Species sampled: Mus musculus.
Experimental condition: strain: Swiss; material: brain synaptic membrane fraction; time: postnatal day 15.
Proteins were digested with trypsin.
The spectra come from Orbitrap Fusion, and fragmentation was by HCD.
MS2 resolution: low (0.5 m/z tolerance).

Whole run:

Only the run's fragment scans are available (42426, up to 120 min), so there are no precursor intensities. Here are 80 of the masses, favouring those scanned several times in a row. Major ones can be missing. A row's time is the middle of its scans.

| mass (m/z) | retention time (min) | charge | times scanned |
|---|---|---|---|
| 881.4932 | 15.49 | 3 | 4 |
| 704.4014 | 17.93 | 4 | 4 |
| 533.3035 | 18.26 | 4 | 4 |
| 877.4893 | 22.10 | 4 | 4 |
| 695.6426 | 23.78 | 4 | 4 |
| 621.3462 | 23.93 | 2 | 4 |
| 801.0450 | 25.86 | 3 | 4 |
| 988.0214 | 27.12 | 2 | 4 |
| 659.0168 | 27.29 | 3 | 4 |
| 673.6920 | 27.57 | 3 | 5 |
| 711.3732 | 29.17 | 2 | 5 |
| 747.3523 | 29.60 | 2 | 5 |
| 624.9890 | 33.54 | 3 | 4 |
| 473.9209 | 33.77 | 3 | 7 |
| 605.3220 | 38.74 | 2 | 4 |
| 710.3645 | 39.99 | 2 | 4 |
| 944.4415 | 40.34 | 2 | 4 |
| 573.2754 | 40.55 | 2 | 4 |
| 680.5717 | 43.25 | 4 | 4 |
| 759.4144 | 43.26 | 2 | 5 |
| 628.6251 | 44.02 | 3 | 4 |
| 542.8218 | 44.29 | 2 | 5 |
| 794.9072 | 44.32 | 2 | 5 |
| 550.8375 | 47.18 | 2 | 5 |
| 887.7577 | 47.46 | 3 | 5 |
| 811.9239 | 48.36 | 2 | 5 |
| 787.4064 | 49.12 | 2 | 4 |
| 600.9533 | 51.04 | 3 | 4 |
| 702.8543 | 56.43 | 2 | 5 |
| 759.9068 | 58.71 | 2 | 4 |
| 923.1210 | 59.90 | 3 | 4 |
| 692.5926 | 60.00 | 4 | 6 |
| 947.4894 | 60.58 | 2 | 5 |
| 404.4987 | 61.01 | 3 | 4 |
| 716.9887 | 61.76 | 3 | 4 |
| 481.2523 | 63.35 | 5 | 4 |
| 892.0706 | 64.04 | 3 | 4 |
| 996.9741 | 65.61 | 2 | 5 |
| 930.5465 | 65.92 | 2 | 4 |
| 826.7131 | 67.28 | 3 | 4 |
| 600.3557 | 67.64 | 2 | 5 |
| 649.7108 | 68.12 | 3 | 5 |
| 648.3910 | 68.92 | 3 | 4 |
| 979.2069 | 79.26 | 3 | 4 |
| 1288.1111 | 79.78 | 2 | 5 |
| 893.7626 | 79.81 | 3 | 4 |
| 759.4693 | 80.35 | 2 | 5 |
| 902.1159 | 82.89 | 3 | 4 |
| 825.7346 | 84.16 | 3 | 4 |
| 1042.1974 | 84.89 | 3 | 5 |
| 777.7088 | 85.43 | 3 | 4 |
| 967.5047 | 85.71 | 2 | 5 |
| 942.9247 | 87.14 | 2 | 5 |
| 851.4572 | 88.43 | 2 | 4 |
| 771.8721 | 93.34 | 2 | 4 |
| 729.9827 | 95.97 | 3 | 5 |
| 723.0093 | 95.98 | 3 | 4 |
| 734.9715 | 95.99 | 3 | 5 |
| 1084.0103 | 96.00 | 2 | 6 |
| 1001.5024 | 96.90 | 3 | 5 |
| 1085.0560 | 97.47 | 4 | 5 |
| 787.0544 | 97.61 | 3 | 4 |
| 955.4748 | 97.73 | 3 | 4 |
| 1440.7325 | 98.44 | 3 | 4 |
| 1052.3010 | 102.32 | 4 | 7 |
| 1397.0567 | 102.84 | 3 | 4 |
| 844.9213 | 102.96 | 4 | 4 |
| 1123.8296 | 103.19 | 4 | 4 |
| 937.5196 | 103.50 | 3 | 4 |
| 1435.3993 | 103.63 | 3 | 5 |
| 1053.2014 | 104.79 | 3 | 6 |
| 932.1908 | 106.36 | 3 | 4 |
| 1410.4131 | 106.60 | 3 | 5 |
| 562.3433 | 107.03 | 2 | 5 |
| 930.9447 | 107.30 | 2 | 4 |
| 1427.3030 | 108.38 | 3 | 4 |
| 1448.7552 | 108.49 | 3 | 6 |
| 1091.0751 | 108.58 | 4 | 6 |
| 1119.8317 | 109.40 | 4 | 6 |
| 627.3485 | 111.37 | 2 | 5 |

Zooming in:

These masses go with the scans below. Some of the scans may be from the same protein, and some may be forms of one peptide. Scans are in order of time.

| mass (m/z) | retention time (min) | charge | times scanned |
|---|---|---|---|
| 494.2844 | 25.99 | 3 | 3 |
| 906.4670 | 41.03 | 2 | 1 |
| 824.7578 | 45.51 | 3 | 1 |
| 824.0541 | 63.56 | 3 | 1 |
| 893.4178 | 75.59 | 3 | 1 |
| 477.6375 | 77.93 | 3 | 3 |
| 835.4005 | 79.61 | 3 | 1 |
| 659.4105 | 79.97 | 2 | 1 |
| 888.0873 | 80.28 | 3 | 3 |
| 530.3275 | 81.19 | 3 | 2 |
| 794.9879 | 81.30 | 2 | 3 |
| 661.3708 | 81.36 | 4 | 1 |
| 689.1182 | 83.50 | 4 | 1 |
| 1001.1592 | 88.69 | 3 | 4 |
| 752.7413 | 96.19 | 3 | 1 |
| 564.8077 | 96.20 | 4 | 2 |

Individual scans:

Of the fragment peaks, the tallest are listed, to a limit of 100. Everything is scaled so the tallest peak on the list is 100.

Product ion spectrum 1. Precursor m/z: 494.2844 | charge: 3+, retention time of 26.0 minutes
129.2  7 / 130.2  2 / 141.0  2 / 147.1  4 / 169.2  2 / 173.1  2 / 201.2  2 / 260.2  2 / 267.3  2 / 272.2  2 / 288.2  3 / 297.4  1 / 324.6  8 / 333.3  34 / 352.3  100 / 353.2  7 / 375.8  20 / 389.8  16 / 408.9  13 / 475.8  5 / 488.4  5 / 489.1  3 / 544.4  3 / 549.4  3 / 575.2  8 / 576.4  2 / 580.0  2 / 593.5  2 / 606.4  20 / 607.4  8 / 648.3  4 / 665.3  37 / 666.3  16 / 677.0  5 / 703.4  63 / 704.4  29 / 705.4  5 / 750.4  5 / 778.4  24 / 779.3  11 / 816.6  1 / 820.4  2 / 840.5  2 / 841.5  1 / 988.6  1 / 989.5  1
Suggested sequence: KGHAVGDIPGVRFK
Chance of being right: 0.99
From: Small ribosomal subunit protein uS12 (Rps23, P62267)
Peaks accounted for: 129.2 -> y(1)-H2O; 147.1 -> y(1); 333.3 -> b(7) 2+; 352.3 -> y(6) 2+; 389.8 -> b(8) 2+; 408.9 -> y(7) 2+; 488.4 -> prec-H2O 3+; 544.4 -> y(10) 2+; 549.4 -> y(4); 606.4 -> y(5); 607.4 -> y(5) M+1; 665.3 -> b(7); 666.3 -> b(7) M+1; 677.0 -> y(13) 2+; 703.4 -> y(6); 704.4 -> y(6) M+1; 778.4 -> b(8); 779.3 -> b(8) M+1; 816.6 -> y(7); 988.6 -> y(9)

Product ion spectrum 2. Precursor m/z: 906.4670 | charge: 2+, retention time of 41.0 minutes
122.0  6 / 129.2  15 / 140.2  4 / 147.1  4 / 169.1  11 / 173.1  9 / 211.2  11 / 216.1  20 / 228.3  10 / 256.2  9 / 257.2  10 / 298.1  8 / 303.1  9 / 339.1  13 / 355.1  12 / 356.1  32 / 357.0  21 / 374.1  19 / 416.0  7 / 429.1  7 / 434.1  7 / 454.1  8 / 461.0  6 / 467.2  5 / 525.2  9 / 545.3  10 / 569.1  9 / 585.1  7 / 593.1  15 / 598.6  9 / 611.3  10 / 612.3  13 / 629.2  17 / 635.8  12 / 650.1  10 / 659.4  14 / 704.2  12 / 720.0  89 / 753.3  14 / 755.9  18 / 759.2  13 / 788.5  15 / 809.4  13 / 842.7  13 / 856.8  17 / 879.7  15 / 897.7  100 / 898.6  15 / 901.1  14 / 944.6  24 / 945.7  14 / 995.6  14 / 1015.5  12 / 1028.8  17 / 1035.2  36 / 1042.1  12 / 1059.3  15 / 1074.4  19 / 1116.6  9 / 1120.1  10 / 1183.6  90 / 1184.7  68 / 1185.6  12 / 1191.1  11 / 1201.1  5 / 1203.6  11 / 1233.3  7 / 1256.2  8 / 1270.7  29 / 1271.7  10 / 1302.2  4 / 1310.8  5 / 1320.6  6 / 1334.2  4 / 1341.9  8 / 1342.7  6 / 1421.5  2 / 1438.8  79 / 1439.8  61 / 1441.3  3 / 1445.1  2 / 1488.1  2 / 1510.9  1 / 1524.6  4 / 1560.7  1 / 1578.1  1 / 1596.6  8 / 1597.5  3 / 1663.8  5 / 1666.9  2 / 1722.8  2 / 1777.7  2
Suggested sequence: QSSAPASPAASAAGLAGQAAK
Chance of being right: 0.99
From: Calcium/calmodulin-dependent protein kinase II gamma (Camk2g, A0A286YCW8)
Peaks accounted for: 129.2 -> y(1)-H2O; 147.1 -> y(1); 216.1 -> b(2); 303.1 -> b(3); 356.1 -> b(4)-H2O; 374.1 -> b(4); 454.1 -> b(5)-NH3; 525.2 -> b(6)-NH3; 545.3 -> y(6); 611.3 -> b(7)-H2O; 612.3 -> b(7)-NH3; 629.2 -> b(7); 635.8 -> y(15) 2+; 720.0 -> y(17) 2+; 755.9 -> y(18) 2+; 897.7 -> prec-H2O 2+; 944.6 -> y(11); 945.7 -> y(11) M+1; 1015.5 -> y(12); 1183.6 -> y(14); 1184.7 -> y(14) M+1; 1270.7 -> y(15); 1271.7 -> y(15) M+1; 1320.6 -> b(16)-H2O; 1438.8 -> y(17); 1439.8 -> y(17) M+1; 1666.9 -> y(20)-NH3

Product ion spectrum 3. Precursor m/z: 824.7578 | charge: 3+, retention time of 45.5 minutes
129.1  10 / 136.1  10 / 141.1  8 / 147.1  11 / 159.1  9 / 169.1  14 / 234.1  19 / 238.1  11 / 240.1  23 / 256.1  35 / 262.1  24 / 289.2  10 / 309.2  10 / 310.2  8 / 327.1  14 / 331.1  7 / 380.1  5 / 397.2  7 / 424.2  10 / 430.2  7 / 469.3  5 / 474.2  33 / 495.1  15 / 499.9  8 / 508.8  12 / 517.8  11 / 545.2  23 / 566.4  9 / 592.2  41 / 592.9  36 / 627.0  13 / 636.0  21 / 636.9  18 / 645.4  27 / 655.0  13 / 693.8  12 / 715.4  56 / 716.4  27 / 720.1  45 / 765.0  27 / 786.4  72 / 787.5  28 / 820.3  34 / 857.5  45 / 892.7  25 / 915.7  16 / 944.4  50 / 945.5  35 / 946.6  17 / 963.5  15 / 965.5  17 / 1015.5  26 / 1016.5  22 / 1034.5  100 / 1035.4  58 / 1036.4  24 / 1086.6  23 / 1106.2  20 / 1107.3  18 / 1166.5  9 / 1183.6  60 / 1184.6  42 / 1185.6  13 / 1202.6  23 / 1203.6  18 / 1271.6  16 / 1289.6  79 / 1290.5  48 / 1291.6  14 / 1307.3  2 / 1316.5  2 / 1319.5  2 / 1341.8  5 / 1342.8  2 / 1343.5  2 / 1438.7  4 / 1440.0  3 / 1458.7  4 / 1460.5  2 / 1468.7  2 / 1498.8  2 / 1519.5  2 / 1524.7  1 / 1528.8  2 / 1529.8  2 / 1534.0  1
Against scan 2, this peptide measures about 660.33 Da heavier. Shared peaks include scan 2's y(1), y(6), y(11), y(12), y(14), y(15) 2+, y(17) and y(17) 2+. Shifted by that mass: scan 2's b(3) to 963.5 (b(9) here), b(4) to 1034.5 (b(10) here), b(7) to 1289.6 (b(13) here).
Suggested sequence: NFSVGRQSSAPASPAASAAGLAGQAAK
Chance of being right: 0.99
From: Calcium/calmodulin-dependent protein kinase II gamma (Camk2g, A0A286YCW8)
Peaks accounted for: 129.1 -> y(1)-H2O; 147.1 -> y(1); 234.1 -> a(2); 262.1 -> b(2); 289.2 -> y(3); 430.2 -> b(4)-H2O; 474.2 -> y(5); 517.8 -> b(10) 2+; 545.2 -> y(6); 566.4 -> b(11) 2+; 592.2 -> y(14) 2+; 627.0 -> y(15)-H2O 2+; 636.0 -> y(15) 2+; 645.4 -> b(13) 2+; 693.8 -> b(14) 2+; 715.4 -> y(8); 716.4 -> y(8) M+1; 720.1 -> y(17) 2+; 765.0 -> b(16) 2+; 786.4 -> y(9); 787.5 -> y(9) M+1; 857.5 -> y(10); 944.4 -> y(11); 945.5 -> y(11) M+1; 963.5 -> b(9); 1015.5 -> y(12); 1034.5 -> b(10); 1035.4 -> b(10) M+1; 1086.6 -> y(13); 1106.2 -> y(25) 2+; 1166.5 -> y(14)-NH3; 1183.6 -> y(14); 1184.6 -> y(14) M+1; 1202.6 -> b(12); 1203.6 -> b(12) M+1; 1289.6 -> b(13); 1290.5 -> b(13) M+1; 1341.8 -> y(16); 1342.8 -> y(16) M+1; 1438.7 -> y(17); 1528.8 -> b(16); 1529.8 -> b(16) M+1

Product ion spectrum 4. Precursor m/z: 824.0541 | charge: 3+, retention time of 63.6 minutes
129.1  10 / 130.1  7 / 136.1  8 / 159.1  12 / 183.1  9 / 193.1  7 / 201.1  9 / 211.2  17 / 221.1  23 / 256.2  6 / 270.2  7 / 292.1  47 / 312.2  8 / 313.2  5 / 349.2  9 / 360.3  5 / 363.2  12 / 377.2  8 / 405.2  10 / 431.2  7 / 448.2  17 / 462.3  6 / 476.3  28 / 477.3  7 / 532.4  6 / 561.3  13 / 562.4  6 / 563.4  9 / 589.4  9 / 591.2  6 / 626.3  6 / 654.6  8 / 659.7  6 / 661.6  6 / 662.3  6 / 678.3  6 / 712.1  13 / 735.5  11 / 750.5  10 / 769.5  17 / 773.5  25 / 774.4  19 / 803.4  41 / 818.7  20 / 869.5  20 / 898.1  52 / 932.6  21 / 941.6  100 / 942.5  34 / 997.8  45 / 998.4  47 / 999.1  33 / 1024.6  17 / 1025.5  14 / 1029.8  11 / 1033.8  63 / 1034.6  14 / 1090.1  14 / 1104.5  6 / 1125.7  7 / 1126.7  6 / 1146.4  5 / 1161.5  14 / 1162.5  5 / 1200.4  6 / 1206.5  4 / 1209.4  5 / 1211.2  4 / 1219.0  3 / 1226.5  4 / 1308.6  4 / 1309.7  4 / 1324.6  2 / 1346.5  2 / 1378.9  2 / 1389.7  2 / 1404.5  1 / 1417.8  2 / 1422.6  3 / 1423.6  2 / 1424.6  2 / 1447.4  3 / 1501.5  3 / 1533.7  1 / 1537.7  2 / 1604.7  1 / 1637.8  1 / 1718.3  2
Suggested sequence: GYALALSGTVDNFSDSGHSEISSR
Chance of being right: 0.99
From: Rap guanine nucleotide exchange factor 2 (Rapgef2, Q8CHG7)
Peaks accounted for: 136.1 -> imm. Y; 193.1 -> a(2); 221.1 -> b(2); 292.1 -> b(3); 349.2 -> y(3); 377.2 -> a(4); 405.2 -> b(4); 448.2 -> a(5); 462.3 -> y(4); 476.3 -> b(5); 477.3 -> b(5) M+1; 561.3 -> a(6); 589.4 -> b(6); 591.2 -> y(5); 678.3 -> y(6); 712.1 -> y(13) 2+; 769.5 -> y(14) 2+; 869.5 -> y(16) 2+; 898.1 -> y(17) 2+; 932.6 -> y(18)-H2O 2+; 941.6 -> y(18) 2+; 998.4 -> y(19) 2+; 1024.6 -> y(20)-H2O 2+; 1033.8 -> y(20) 2+; 1090.1 -> y(21) 2+; 1125.7 -> y(22) 2+; 1161.5 -> y(11); 1308.6 -> y(12); 1422.6 -> y(13); 1423.6 -> y(13) M+1; 1537.7 -> y(14)

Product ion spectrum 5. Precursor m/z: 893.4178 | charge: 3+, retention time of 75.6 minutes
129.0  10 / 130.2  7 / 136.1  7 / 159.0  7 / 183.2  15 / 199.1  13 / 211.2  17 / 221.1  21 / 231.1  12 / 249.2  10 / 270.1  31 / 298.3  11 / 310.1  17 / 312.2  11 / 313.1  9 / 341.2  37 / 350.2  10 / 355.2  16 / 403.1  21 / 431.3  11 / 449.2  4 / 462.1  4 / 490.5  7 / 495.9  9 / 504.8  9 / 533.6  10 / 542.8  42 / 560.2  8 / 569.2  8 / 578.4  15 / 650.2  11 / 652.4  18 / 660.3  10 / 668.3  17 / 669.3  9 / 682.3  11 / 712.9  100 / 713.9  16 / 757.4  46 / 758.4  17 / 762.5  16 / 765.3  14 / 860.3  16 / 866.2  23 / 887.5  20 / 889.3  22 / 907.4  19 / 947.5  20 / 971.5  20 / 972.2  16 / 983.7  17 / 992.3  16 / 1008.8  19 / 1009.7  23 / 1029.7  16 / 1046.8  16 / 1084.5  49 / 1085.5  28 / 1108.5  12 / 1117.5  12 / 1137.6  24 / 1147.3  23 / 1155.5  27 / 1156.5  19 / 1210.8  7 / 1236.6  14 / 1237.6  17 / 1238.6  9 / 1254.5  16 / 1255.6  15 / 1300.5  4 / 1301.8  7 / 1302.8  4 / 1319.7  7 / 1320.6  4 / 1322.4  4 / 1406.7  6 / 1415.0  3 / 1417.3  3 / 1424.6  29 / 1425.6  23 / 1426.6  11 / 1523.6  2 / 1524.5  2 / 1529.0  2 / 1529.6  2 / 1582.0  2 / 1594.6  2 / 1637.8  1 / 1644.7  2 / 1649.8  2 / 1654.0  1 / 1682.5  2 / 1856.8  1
Suggested sequence: TFTVTEM(+15.99)VTEVPGDAPTEPEKPEAS
Chance of being right: 0.90
From: Immunoglobulin G-binding protein G (spg, P06654, Streptococcus sp.), a common contaminant
Peaks accounted for: 159.0 -> y(2)-H2O; 221.1 -> a(2); 231.1 -> b(2)-H2O; 249.2 -> b(2); 350.2 -> b(3); 403.1 -> y(4); 449.2 -> b(4); 542.8 -> y(10) 2+; 578.4 -> y(11) 2+ or b(10) 2+; 660.3 -> y(6); 712.9 -> y(14) 2+; 757.4 -> y(7); 758.4 -> y(7) M+1; 762.5 -> y(15) 2+ or b(14) 2+; 887.5 -> prec-H2O 3+; 907.4 -> b(8)-H2O; 1084.5 -> y(10); 1085.5 -> y(10) M+1; 1137.6 -> y(11)-H2O or b(10)-H2O; 1155.5 -> y(11) or b(10); 1236.6 -> b(11)-H2O; 1254.5 -> b(11); 1255.6 -> b(11) M+1; 1406.7 -> y(14)-H2O; 1424.6 -> y(14); 1425.6 -> y(14) M+1; 1594.6 -> b(15)

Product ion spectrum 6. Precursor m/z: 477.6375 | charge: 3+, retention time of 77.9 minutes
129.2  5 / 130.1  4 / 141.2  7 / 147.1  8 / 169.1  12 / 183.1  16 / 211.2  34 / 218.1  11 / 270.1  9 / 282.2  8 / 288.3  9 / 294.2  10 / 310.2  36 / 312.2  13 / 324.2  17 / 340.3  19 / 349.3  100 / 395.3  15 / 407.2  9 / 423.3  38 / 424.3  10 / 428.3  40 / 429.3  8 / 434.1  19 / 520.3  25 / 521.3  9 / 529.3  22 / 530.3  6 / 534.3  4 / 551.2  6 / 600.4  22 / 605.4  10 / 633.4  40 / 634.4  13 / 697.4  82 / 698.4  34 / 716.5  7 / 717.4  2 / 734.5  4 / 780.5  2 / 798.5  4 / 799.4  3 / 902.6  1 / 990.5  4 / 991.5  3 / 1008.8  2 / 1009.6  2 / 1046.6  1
Suggested sequence: IPLVPLTPATPIAK
Chance of being right: 0.99
From: Immunoglobulin G-binding protein G (spg, P06654, Streptococcus sp.), a common contaminant
Peaks accounted for: 129.2 -> y(1)-H2O; 147.1 -> y(1); 183.1 -> a(2); 211.2 -> b(2); 218.1 -> y(2); 324.2 -> b(3); 340.3 -> y(7)-H2O 2+; 349.3 -> y(7) 2+; 395.3 -> a(4); 407.2 -> b(8)-H2O 2+; 423.3 -> b(4); 424.3 -> b(4) M+1; 428.3 -> y(4); 429.3 -> y(4) M+1; 520.3 -> b(5); 521.3 -> b(5) M+1; 529.3 -> y(5); 530.3 -> y(5) M+1; 600.4 -> y(6); 605.4 -> a(6); 633.4 -> b(6); 634.4 -> b(6) M+1; 697.4 -> y(7); 698.4 -> y(7) M+1; 716.5 -> b(7)-H2O; 717.4 -> b(7)-H2O M+1; 734.5 -> b(7); 780.5 -> y(8)-H2O; 798.5 -> y(8); 902.6 -> b(9); 990.5 -> y(10)-H2O; 991.5 -> y(10)-H2O M+1

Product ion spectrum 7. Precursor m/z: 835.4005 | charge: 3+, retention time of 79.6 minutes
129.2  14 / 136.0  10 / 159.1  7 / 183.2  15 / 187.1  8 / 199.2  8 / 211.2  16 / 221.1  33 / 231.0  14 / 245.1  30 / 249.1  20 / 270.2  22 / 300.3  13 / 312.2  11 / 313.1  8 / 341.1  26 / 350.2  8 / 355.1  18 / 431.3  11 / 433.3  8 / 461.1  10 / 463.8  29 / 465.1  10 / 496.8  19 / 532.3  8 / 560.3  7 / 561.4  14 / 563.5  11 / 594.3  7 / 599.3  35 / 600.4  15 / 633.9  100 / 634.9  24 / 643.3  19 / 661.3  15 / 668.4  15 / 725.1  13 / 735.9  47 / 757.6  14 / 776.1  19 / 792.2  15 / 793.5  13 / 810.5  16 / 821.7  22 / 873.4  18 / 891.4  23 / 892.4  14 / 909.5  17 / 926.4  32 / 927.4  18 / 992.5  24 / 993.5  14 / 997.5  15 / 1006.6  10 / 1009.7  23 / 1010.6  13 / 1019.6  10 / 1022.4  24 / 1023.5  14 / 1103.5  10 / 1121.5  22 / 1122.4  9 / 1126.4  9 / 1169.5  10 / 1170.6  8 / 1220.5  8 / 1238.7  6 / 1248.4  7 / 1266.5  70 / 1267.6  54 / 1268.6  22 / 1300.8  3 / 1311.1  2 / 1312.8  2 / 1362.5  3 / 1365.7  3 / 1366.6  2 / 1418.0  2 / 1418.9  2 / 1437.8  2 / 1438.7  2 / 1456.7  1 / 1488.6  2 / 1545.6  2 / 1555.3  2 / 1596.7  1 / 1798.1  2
Suggested sequence: TFTVTEMVTEVPGDAPTEPEKPE
Chance of being right: 0.99
From: Immunoglobulin G-binding protein G (spg, P06654, Streptococcus sp.), a common contaminant
Peaks accounted for: 187.1 -> y(3) 2+; 221.1 -> a(2); 231.0 -> b(2)-H2O; 245.1 -> y(2); 249.1 -> b(2); 300.3 -> y(5) 2+; 350.2 -> b(3); 355.1 -> y(3)-H2O; 431.3 -> b(4)-H2O; 463.8 -> y(8) 2+; 532.3 -> b(5)-H2O; 599.3 -> y(5); 600.4 -> y(5) M+1; 633.9 -> y(12) 2+; 661.3 -> b(6)-H2O; 668.4 -> b(12) 2+; 891.4 -> b(8)-H2O; 892.4 -> b(8)-H2O M+1; 909.5 -> b(8); 926.4 -> y(8); 927.4 -> y(8) M+1; 992.5 -> b(9)-H2O; 993.5 -> b(9)-H2O M+1; 997.5 -> y(9); 1019.6 -> y(19)-H2O 2+; 1121.5 -> b(10)-H2O or b(21)-H2O 2+; 1169.5 -> y(11); 1170.6 -> y(11) M+1; 1220.5 -> b(11)-H2O; 1238.7 -> b(11); 1266.5 -> y(12); 1267.6 -> y(12) M+1; 1365.7 -> y(13); 1366.6 -> y(13) M+1

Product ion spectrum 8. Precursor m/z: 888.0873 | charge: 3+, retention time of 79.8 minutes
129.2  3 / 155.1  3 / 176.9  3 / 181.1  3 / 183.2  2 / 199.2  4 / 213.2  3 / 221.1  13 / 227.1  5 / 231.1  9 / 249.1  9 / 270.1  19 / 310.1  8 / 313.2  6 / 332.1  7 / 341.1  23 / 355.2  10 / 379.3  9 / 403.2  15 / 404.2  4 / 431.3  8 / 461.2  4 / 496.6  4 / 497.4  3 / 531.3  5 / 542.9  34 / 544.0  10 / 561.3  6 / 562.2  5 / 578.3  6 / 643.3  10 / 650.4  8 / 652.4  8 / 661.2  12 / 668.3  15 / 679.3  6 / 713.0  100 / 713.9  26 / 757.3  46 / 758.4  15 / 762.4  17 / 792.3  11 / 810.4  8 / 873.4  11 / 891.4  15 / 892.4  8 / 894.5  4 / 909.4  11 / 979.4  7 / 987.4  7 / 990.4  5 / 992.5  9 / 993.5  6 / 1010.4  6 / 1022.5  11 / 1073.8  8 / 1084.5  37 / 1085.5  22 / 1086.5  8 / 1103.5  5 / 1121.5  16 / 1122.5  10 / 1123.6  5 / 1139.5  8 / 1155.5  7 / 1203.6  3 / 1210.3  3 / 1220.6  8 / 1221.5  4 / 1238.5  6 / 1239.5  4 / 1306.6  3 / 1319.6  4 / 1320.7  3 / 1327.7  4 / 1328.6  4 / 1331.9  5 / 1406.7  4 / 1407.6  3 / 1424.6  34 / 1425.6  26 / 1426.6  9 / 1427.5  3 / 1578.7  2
Compared with scan 5, this peptide measures about 15.99 Da lighter. Recurring here: that scan's b(2), y(4), y(7), y(10), y(10) 2+, y(14) and y(14) 2+. Shifted by that mass: that scan's b(11) to 1238.5, b(15) to 1578.7.
Suggested sequence: TFTVTEMVTEVPGDAPTEPEKPEAS
Chance of being right: 0.99
From: Immunoglobulin G-binding protein G (spg, P06654, Streptococcus sp.), a common contaminant
Peaks accounted for: 176.9 -> y(2); 221.1 -> a(2); 231.1 -> b(2)-H2O; 249.1 -> b(2); 332.1 -> b(3)-H2O; 379.3 -> y(7) 2+; 403.2 -> y(4); 404.2 -> y(4) M+1; 431.3 -> b(4)-H2O; 531.3 -> y(5); 542.9 -> y(10) 2+; 578.3 -> y(11) 2+; 643.3 -> y(6)-NH3; 661.2 -> b(6)-H2O; 668.3 -> b(12) 2+; 679.3 -> b(6); 713.0 -> y(14) 2+; 757.3 -> y(7); 758.4 -> y(7) M+1; 762.4 -> y(15) 2+; 792.3 -> b(7)-H2O; 810.4 -> b(7); 891.4 -> b(8)-H2O; 892.4 -> b(8)-H2O M+1; 909.4 -> b(8); 987.4 -> y(9); 992.5 -> b(9)-H2O or y(19) 2+; 1010.4 -> b(9); 1084.5 -> y(10); 1085.5 -> y(10) M+1; 1121.5 -> b(21)-H2O 2+ or b(10)-H2O; 1139.5 -> b(10); 1155.5 -> y(11); 1220.6 -> b(11)-H2O; 1221.5 -> b(11)-H2O M+1; 1238.5 -> b(11); 1239.5 -> b(11) M+1; 1327.7 -> y(13); 1328.6 -> y(13) M+1; 1406.7 -> y(14)-H2O; 1424.6 -> y(14); 1425.6 -> y(14) M+1; 1578.7 -> b(15)

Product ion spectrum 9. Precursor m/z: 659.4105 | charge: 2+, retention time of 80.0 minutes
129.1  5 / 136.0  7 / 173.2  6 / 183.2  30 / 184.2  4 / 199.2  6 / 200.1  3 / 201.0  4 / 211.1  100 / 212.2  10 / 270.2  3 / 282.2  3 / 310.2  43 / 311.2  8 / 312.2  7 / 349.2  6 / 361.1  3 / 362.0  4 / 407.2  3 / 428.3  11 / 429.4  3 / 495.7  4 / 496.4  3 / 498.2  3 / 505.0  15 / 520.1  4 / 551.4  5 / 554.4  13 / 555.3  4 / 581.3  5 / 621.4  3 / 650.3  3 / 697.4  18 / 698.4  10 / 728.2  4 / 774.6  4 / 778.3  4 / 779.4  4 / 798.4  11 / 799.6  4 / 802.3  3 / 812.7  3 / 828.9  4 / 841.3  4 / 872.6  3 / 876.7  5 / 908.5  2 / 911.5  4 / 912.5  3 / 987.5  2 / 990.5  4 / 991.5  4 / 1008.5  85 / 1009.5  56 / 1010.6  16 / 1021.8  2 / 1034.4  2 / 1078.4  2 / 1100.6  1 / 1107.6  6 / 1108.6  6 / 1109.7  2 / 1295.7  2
Against scan 6, this peptide measures about 113.08 Da lighter. The peaks in common include that scan's y(4), y(7), y(7) 2+ and y(8). Moved by the same mass: scan 6's b(3) to 211.1 (b(2) here), b(4) to 310.2 (b(3) here), b(5) to 407.2 (b(4) here), b(7) to 621.4 (b(6) here).
Suggested sequence: PLVPLTPATPIAK
Chance of being right: 0.99
From: Immunoglobulin G-binding protein G (spg, P06654, Streptococcus sp.), a common contaminant
Peaks accounted for: 129.1 -> y(1)-H2O; 183.2 -> a(2); 201.0 -> y(2)-NH3; 211.1 -> b(2); 282.2 -> a(3); 310.2 -> b(3); 349.2 -> y(7) 2+; 407.2 -> b(4); 428.3 -> y(4); 429.4 -> y(4) M+1; 505.0 -> y(10) 2+; 554.4 -> y(11) 2+; 621.4 -> b(6); 697.4 -> y(7); 698.4 -> y(7) M+1; 798.4 -> y(8); 799.6 -> y(8) M+1; 872.6 -> b(9)-H2O; 911.5 -> y(9); 912.5 -> y(9) M+1; 987.5 -> b(10); 990.5 -> y(10)-H2O; 1008.5 -> y(10); 1009.5 -> y(10) M+1; 1100.6 -> b(11); 1107.6 -> y(11)

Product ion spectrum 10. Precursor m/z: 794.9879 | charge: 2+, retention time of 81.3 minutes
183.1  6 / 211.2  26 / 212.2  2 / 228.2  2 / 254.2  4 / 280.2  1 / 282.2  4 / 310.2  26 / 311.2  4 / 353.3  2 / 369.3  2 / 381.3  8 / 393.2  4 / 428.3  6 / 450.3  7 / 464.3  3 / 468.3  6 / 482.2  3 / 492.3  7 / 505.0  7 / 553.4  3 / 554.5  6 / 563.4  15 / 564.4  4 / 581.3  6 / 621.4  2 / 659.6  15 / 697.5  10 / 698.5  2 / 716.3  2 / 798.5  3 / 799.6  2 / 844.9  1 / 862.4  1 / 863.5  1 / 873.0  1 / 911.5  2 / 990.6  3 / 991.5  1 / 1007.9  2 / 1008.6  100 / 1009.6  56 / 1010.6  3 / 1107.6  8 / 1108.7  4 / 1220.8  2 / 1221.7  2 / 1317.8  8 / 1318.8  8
Compared with scan 6, this peptide measures about 158.07 Da heavier. The peaks in common include that scan's y(4), y(7) and y(8). Moved by the same mass: that scan's b(2) to 369.3 (b(4) here), b(3) to 482.2 (b(5) here), b(4) to 581.3 (b(6) here).
Suggested sequence: ASIPLVPLTPATPIAK
Chance of being right: 0.99
From: Immunoglobulin G-binding protein G (spg, P06654, Streptococcus sp.), a common contaminant
Peaks accounted for: 254.2 -> b(3)-H2O; 369.3 -> b(4); 428.3 -> y(4); 464.3 -> b(5)-H2O; 482.2 -> b(5); 505.0 -> y(10) 2+; 553.4 -> a(6); 554.5 -> y(11) 2+; 563.4 -> b(6)-H2O; 564.4 -> b(6)-H2O M+1; 581.3 -> b(6); 659.6 -> y(13) 2+; 697.5 -> y(7); 698.5 -> y(7) M+1; 798.5 -> y(8); 799.6 -> y(8) M+1; 911.5 -> y(9); 990.6 -> y(10)-H2O; 1008.6 -> y(10); 1009.6 -> y(10) M+1; 1107.6 -> y(11); 1108.7 -> y(11) M+1; 1220.8 -> y(12); 1221.7 -> y(12) M+1; 1317.8 -> y(13); 1318.8 -> y(13) M+1

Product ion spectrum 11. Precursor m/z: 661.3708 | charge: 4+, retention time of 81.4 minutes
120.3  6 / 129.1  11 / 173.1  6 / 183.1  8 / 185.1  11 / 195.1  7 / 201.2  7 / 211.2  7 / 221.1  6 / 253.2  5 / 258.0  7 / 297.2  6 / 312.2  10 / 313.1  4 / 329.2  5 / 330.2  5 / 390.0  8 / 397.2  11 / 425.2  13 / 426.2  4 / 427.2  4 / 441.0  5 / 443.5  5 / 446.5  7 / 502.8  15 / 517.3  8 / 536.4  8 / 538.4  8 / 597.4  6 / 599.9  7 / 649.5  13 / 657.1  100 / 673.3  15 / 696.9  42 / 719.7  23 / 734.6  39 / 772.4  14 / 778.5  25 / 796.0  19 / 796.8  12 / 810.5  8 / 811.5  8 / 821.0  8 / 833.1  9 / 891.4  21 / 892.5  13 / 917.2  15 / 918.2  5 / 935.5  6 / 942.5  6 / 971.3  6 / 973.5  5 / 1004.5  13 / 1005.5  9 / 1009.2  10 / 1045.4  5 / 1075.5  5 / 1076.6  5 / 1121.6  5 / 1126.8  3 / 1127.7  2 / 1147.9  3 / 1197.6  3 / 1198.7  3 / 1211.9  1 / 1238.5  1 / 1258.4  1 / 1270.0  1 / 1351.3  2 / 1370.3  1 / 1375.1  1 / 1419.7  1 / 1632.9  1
Suggested sequence: QEALLAAISEKDANIALLELSSSKK
Chance of being right: 0.99
From: ELKS/Rab6-interacting/CAST family member 1 (Erc1, Q99MI1)
Peaks accounted for: 129.1 -> y(1)-H2O or y(2)-H2O 2+; 258.0 -> b(2); 312.2 -> b(3)-NH3; 329.2 -> b(3); 425.2 -> b(4)-NH3; 426.2 -> b(4)-NH3 M+1; 502.8 -> y(9) 2+; 536.4 -> y(5); 538.4 -> y(10) 2+ or b(5)-NH3; 649.5 -> y(18) 3+ or y(6); 657.1 -> prec-H2O 4+; 673.3 -> y(19) 3+; 696.9 -> y(20) 3+; 734.6 -> y(21) 3+; 772.4 -> y(22) 3+; 778.5 -> y(7); 796.0 -> y(23) 3+; 810.5 -> b(8); 891.4 -> y(8); 892.5 -> y(8) M+1; 917.2 -> y(17) 2+; 973.5 -> y(18) 2+; 1004.5 -> y(9); 1005.5 -> y(9) M+1; 1009.2 -> y(19) 2+; 1075.5 -> y(10)

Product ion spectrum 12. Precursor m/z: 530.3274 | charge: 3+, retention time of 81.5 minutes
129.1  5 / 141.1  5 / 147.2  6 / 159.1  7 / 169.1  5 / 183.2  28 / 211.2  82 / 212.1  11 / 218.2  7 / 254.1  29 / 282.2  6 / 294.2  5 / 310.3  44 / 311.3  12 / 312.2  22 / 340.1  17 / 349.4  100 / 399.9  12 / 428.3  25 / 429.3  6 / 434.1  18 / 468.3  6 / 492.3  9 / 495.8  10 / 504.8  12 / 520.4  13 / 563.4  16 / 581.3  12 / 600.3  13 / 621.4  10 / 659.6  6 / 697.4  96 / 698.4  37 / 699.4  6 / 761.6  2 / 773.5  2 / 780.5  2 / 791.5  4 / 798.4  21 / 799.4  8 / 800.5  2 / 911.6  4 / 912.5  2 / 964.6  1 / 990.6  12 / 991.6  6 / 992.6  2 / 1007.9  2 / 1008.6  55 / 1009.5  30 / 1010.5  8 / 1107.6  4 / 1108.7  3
Same neutral mass as scan 10, in a different charge state and at about the same time. The peaks in common include that scan's y(4), y(7), y(8), y(9), y(10), y(10) 2+, y(11) and y(13) 2+.
Suggested sequence: ASIPLVPLTPATPIAK
Chance of being right: 0.99
From: Immunoglobulin G-binding protein G (spg, P06654, Streptococcus sp.), a common contaminant
Peaks accounted for: 129.1 -> y(1)-H2O; 141.1 -> b(2)-H2O; 147.2 -> y(1); 159.1 -> b(2); 218.2 -> y(2); 254.1 -> b(3)-H2O; 349.4 -> y(7) 2+; 399.9 -> y(8) 2+; 428.3 -> y(4); 429.3 -> y(4) M+1; 495.8 -> b(10) 2+ or y(10)-H2O 2+; 504.8 -> y(10) 2+; 563.4 -> b(6)-H2O; 581.3 -> b(6) or b(12) 2+; 600.3 -> y(6); 659.6 -> y(13) 2+; 697.4 -> y(7); 698.4 -> y(7) M+1; 773.5 -> b(8)-H2O; 780.5 -> y(8)-H2O; 791.5 -> b(8); 798.4 -> y(8); 799.4 -> y(8) M+1; 911.6 -> y(9); 912.5 -> y(9) M+1; 990.6 -> y(10)-H2O; 1008.6 -> y(10); 1009.5 -> y(10) M+1; 1107.6 -> y(11); 1108.7 -> y(11) M+1

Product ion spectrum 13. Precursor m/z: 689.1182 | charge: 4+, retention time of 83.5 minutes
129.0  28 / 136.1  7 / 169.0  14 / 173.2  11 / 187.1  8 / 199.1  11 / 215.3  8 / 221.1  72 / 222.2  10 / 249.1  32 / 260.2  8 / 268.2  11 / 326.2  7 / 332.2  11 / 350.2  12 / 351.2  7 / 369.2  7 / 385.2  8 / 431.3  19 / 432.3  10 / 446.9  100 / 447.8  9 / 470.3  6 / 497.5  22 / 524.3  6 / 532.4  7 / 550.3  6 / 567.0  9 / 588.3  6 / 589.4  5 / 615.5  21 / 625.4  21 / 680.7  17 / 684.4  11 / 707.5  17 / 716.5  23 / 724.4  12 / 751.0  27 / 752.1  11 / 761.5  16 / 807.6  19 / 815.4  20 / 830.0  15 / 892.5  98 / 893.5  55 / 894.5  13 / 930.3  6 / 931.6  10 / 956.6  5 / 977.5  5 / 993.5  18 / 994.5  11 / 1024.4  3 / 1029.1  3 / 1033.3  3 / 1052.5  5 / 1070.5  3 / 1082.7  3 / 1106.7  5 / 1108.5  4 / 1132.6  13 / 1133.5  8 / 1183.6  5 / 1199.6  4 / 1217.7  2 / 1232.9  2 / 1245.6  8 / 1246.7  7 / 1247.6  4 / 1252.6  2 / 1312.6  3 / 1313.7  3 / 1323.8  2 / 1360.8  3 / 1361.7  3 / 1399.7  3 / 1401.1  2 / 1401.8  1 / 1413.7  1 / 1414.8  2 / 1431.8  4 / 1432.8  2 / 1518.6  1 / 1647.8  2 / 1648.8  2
Suggested sequence: TFTVTEKPEVIDASELTPAVTTYKL
Chance of being right: 0.99
From: Immunoglobulin G-binding protein G (spg, P06654, Streptococcus sp.), a common contaminant
Peaks accounted for: 136.1 -> imm. Y; 221.1 -> a(2); 249.1 -> b(2); 260.2 -> y(2); 332.2 -> b(3)-H2O; 350.2 -> b(3); 431.3 -> b(4)-H2O; 446.9 -> y(8) 2+; 497.5 -> y(9) 2+; 524.3 -> y(4); 550.3 -> b(5); 567.0 -> b(10) 2+; 625.4 -> y(5); 680.7 -> b(12) 2+; 707.5 -> b(13)-H2O 2+; 716.5 -> b(13) 2+; 724.4 -> y(6); 751.0 -> b(14)-H2O 2+; 815.4 -> b(15)-H2O 2+; 892.5 -> y(8); 893.5 -> y(8) M+1; 931.6 -> b(17) 2+; 993.5 -> y(9); 994.5 -> y(9) M+1; 1029.1 -> y(19)-H2O 2+; 1106.7 -> y(10); 1132.6 -> b(10); 1133.5 -> b(10) M+1; 1245.6 -> b(11); 1246.7 -> b(11) M+1; 1360.8 -> b(12); 1361.7 -> b(12) M+1; 1414.8 -> b(13)-NH3; 1431.8 -> b(13); 1432.8 -> b(13) M+1; 1518.6 -> b(14); 1647.8 -> b(15); 1648.8 -> b(15) M+1

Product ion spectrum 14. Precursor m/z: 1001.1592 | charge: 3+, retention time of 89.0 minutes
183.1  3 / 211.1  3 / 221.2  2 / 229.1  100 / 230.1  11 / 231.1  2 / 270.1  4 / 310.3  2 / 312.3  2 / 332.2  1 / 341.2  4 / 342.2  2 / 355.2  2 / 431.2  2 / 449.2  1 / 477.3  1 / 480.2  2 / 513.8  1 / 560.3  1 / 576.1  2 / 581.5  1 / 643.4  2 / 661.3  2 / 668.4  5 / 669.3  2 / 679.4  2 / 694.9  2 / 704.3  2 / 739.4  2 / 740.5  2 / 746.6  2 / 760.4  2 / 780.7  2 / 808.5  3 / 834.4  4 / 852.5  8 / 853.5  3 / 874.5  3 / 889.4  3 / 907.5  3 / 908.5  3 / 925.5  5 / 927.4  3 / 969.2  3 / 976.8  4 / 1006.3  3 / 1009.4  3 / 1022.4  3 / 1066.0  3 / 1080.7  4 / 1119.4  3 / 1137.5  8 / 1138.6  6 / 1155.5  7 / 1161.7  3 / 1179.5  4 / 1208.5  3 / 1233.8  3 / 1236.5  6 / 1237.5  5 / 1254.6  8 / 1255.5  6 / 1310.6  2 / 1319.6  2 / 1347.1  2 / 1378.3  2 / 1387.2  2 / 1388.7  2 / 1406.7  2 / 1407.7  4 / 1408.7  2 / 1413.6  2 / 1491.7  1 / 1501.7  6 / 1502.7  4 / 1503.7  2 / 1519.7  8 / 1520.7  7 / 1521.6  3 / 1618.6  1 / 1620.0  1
Relative to scan 5, this peptide measures about 323.22 Da heavier. The peaks in common include scan 5's b(4) and b(11). Shifted by that mass, divided by the ion's charge: that scan's y(7) to 1080.7 (y(10) here), y(10) to 1407.7 (y(13) here), y(14) 2+ to 874.5 (y(17) 2+ here).
Suggested sequence: TFTVTEM(+15.99)VTEVPGDAPTEPEKPEASIPL
Chance of being right: 0.90
From: Immunoglobulin G-binding protein G (spg, P06654, Streptococcus sp.), a common contaminant
Peaks accounted for: 211.1 -> y(2)-H2O; 229.1 -> y(2); 431.2 -> b(4)-H2O; 449.2 -> b(4); 679.4 -> b(6); 874.5 -> y(17) 2+; 907.5 -> b(8)-H2O; 925.5 -> b(8); 1080.7 -> y(10); 1137.5 -> b(10)-H2O; 1155.5 -> b(10); 1236.5 -> b(11)-H2O; 1237.5 -> b(11)-H2O M+1; 1254.6 -> b(11); 1255.5 -> b(11) M+1; 1310.6 -> y(12); 1407.7 -> y(13); 1408.7 -> b(13)

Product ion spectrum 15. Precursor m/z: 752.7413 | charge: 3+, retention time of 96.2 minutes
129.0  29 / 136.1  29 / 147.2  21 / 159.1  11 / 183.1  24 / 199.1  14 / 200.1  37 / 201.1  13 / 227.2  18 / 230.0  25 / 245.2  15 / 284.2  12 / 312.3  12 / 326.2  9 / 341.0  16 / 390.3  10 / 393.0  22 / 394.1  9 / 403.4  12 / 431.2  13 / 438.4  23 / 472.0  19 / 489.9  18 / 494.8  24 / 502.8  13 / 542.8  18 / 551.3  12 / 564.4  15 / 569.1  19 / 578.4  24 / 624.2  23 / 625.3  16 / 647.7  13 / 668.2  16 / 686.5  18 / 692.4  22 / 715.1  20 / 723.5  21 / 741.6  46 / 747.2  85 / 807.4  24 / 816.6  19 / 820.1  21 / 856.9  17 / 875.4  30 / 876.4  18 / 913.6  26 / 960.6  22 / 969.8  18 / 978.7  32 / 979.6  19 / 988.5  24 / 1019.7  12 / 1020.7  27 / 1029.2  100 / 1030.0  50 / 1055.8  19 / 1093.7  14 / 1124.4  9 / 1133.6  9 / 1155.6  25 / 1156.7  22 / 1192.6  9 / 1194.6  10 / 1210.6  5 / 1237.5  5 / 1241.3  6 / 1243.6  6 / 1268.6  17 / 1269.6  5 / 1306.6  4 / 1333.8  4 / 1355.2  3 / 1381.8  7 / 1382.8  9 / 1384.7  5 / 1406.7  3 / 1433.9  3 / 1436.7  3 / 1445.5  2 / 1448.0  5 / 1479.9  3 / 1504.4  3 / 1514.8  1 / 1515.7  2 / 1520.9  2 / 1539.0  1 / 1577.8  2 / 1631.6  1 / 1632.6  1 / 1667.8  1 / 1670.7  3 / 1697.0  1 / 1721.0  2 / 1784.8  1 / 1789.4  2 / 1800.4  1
Suggested sequence: AQTEVDRLLEILKEVENEK
Chance of being right: 0.99
From: ELKS/Rab6-interacting/CAST family member 1 (Erc1, Q99MI1)
Peaks accounted for: 129.0 -> y(1)-H2O; 147.2 -> y(1); 183.1 -> b(2)-NH3; 200.1 -> b(2); 284.2 -> b(3)-NH3; 390.3 -> y(3); 438.4 -> y(7) 2+; 494.8 -> y(8) 2+; 551.3 -> y(9) 2+; 578.4 -> b(10) 2+; 686.5 -> y(17) 3+; 807.4 -> y(13) 2+; 820.1 -> b(14) 2+; 875.4 -> y(7); 876.4 -> y(7) M+1; 913.6 -> b(8); 978.7 -> y(16) 2+; 988.5 -> y(8); 1029.2 -> y(17) 2+; 1055.8 -> b(18) 2+; 1155.6 -> b(10); 1156.7 -> b(10) M+1; 1268.6 -> b(11); 1269.6 -> b(11) M+1; 1381.8 -> b(12)

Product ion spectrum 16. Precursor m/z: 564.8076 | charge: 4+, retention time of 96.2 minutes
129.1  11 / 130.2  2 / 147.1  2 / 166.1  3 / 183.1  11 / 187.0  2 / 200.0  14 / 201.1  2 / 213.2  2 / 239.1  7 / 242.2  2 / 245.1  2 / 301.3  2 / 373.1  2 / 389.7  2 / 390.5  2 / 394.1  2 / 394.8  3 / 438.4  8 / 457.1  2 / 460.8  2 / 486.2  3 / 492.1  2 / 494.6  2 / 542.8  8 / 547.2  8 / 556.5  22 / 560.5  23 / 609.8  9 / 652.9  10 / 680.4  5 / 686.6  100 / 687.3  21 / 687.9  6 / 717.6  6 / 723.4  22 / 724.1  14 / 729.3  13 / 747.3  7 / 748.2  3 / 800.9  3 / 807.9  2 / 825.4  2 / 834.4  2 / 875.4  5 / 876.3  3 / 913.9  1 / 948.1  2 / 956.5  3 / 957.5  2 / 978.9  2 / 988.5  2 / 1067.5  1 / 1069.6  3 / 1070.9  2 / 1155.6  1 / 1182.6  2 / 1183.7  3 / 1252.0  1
The same neutral mass as scan 15, at another charge and at about the same time. Recurring here: that scan's b(2), b(10), y(1), y(7), y(7) 2+, y(8) 2+ and y(17) 3+.
Suggested sequence: AQTEVDRLLEILKEVENEK
Chance of being right: 0.99
From: ELKS/Rab6-interacting/CAST family member 1 (Erc1, Q99MI1)
Peaks accounted for: 129.1 -> y(1)-H2O; 147.1 -> y(1); 183.1 -> b(2)-NH3; 200.0 -> b(2); 301.3 -> b(3); 438.4 -> y(7) 2+; 494.6 -> y(8) 2+; 542.8 -> y(9)-NH3 2+ or y(9)-H2O 2+; 547.2 -> b(14) 3+; 560.5 -> prec-H2O 4+; 609.8 -> y(15) 3+; 652.9 -> y(16) 3+; 686.6 -> y(17) 3+; 747.3 -> y(6); 748.2 -> y(6) M+1; 875.4 -> y(7); 876.3 -> y(7) M+1; 1155.6 -> b(10)

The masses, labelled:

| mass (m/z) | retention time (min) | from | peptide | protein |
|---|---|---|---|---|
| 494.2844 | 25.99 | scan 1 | KGHAVGDIPGVRFK | Rps23 |
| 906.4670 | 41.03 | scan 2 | QSSAPASPAASAAGLAGQAAK | Camk2g |
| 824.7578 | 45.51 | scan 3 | NFSVGRQSSAPASPAASAAGLAGQAAK | Camk2g |
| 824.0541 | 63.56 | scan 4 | GYALALSGTVDNFSDSGHSEISSR | Rapgef2 |
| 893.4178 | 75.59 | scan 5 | TFTVTEM(+15.99)VTEVPGDAPTEPEKPEAS | spg of Streptococcus sp., a contaminant |
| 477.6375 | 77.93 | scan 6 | IPLVPLTPATPIAK | spg of Streptococcus sp., a contaminant |
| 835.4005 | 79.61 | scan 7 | TFTVTEMVTEVPGDAPTEPEKPE | spg of Streptococcus sp., a contaminant |
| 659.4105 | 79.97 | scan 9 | PLVPLTPATPIAK | spg of Streptococcus sp., a contaminant |
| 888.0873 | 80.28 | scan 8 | TFTVTEMVTEVPGDAPTEPEKPEAS | spg of Streptococcus sp., a contaminant |
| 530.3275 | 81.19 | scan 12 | ASIPLVPLTPATPIAK | spg of Streptococcus sp., a contaminant |
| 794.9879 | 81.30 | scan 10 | ASIPLVPLTPATPIAK | spg of Streptococcus sp., a contaminant |
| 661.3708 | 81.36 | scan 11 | QEALLAAISEKDANIALLELSSSKK | Erc1 |
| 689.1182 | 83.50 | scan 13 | TFTVTEKPEVIDASELTPAVTTYKL | spg of Streptococcus sp., a contaminant |
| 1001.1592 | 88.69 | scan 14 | TFTVTEM(+15.99)VTEVPGDAPTEPEKPEASIPL | spg of Streptococcus sp., a contaminant |
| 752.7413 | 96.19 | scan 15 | AQTEVDRLLEILKEVENEK | Erc1 |
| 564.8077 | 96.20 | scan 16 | AQTEVDRLLEILKEVENEK | Erc1 |

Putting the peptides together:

- Scans 2 and 3: 2 peptides of Calcium/calmodulin-dependent protein kinase II gamma (Camk2g, A0A286YCW8). These scans cover residues 81-107 of its 274 residues.
- Scans 5, 6, 7, 8, 9, 10, 12, 13 and 14: 7 peptides of Immunoglobulin G-binding protein G (spg, P06654, Streptococcus sp.), a common contaminant. These scans cover residues 277-301 and 347-385 of its 448 residues.
- Scans 11, 15 and 16: 2 peptides of ELKS/Rab6-interacting/CAST family member 1 (Erc1, Q99MI1). These scans cover residues 754-772 and 932-956 of its 1120 residues.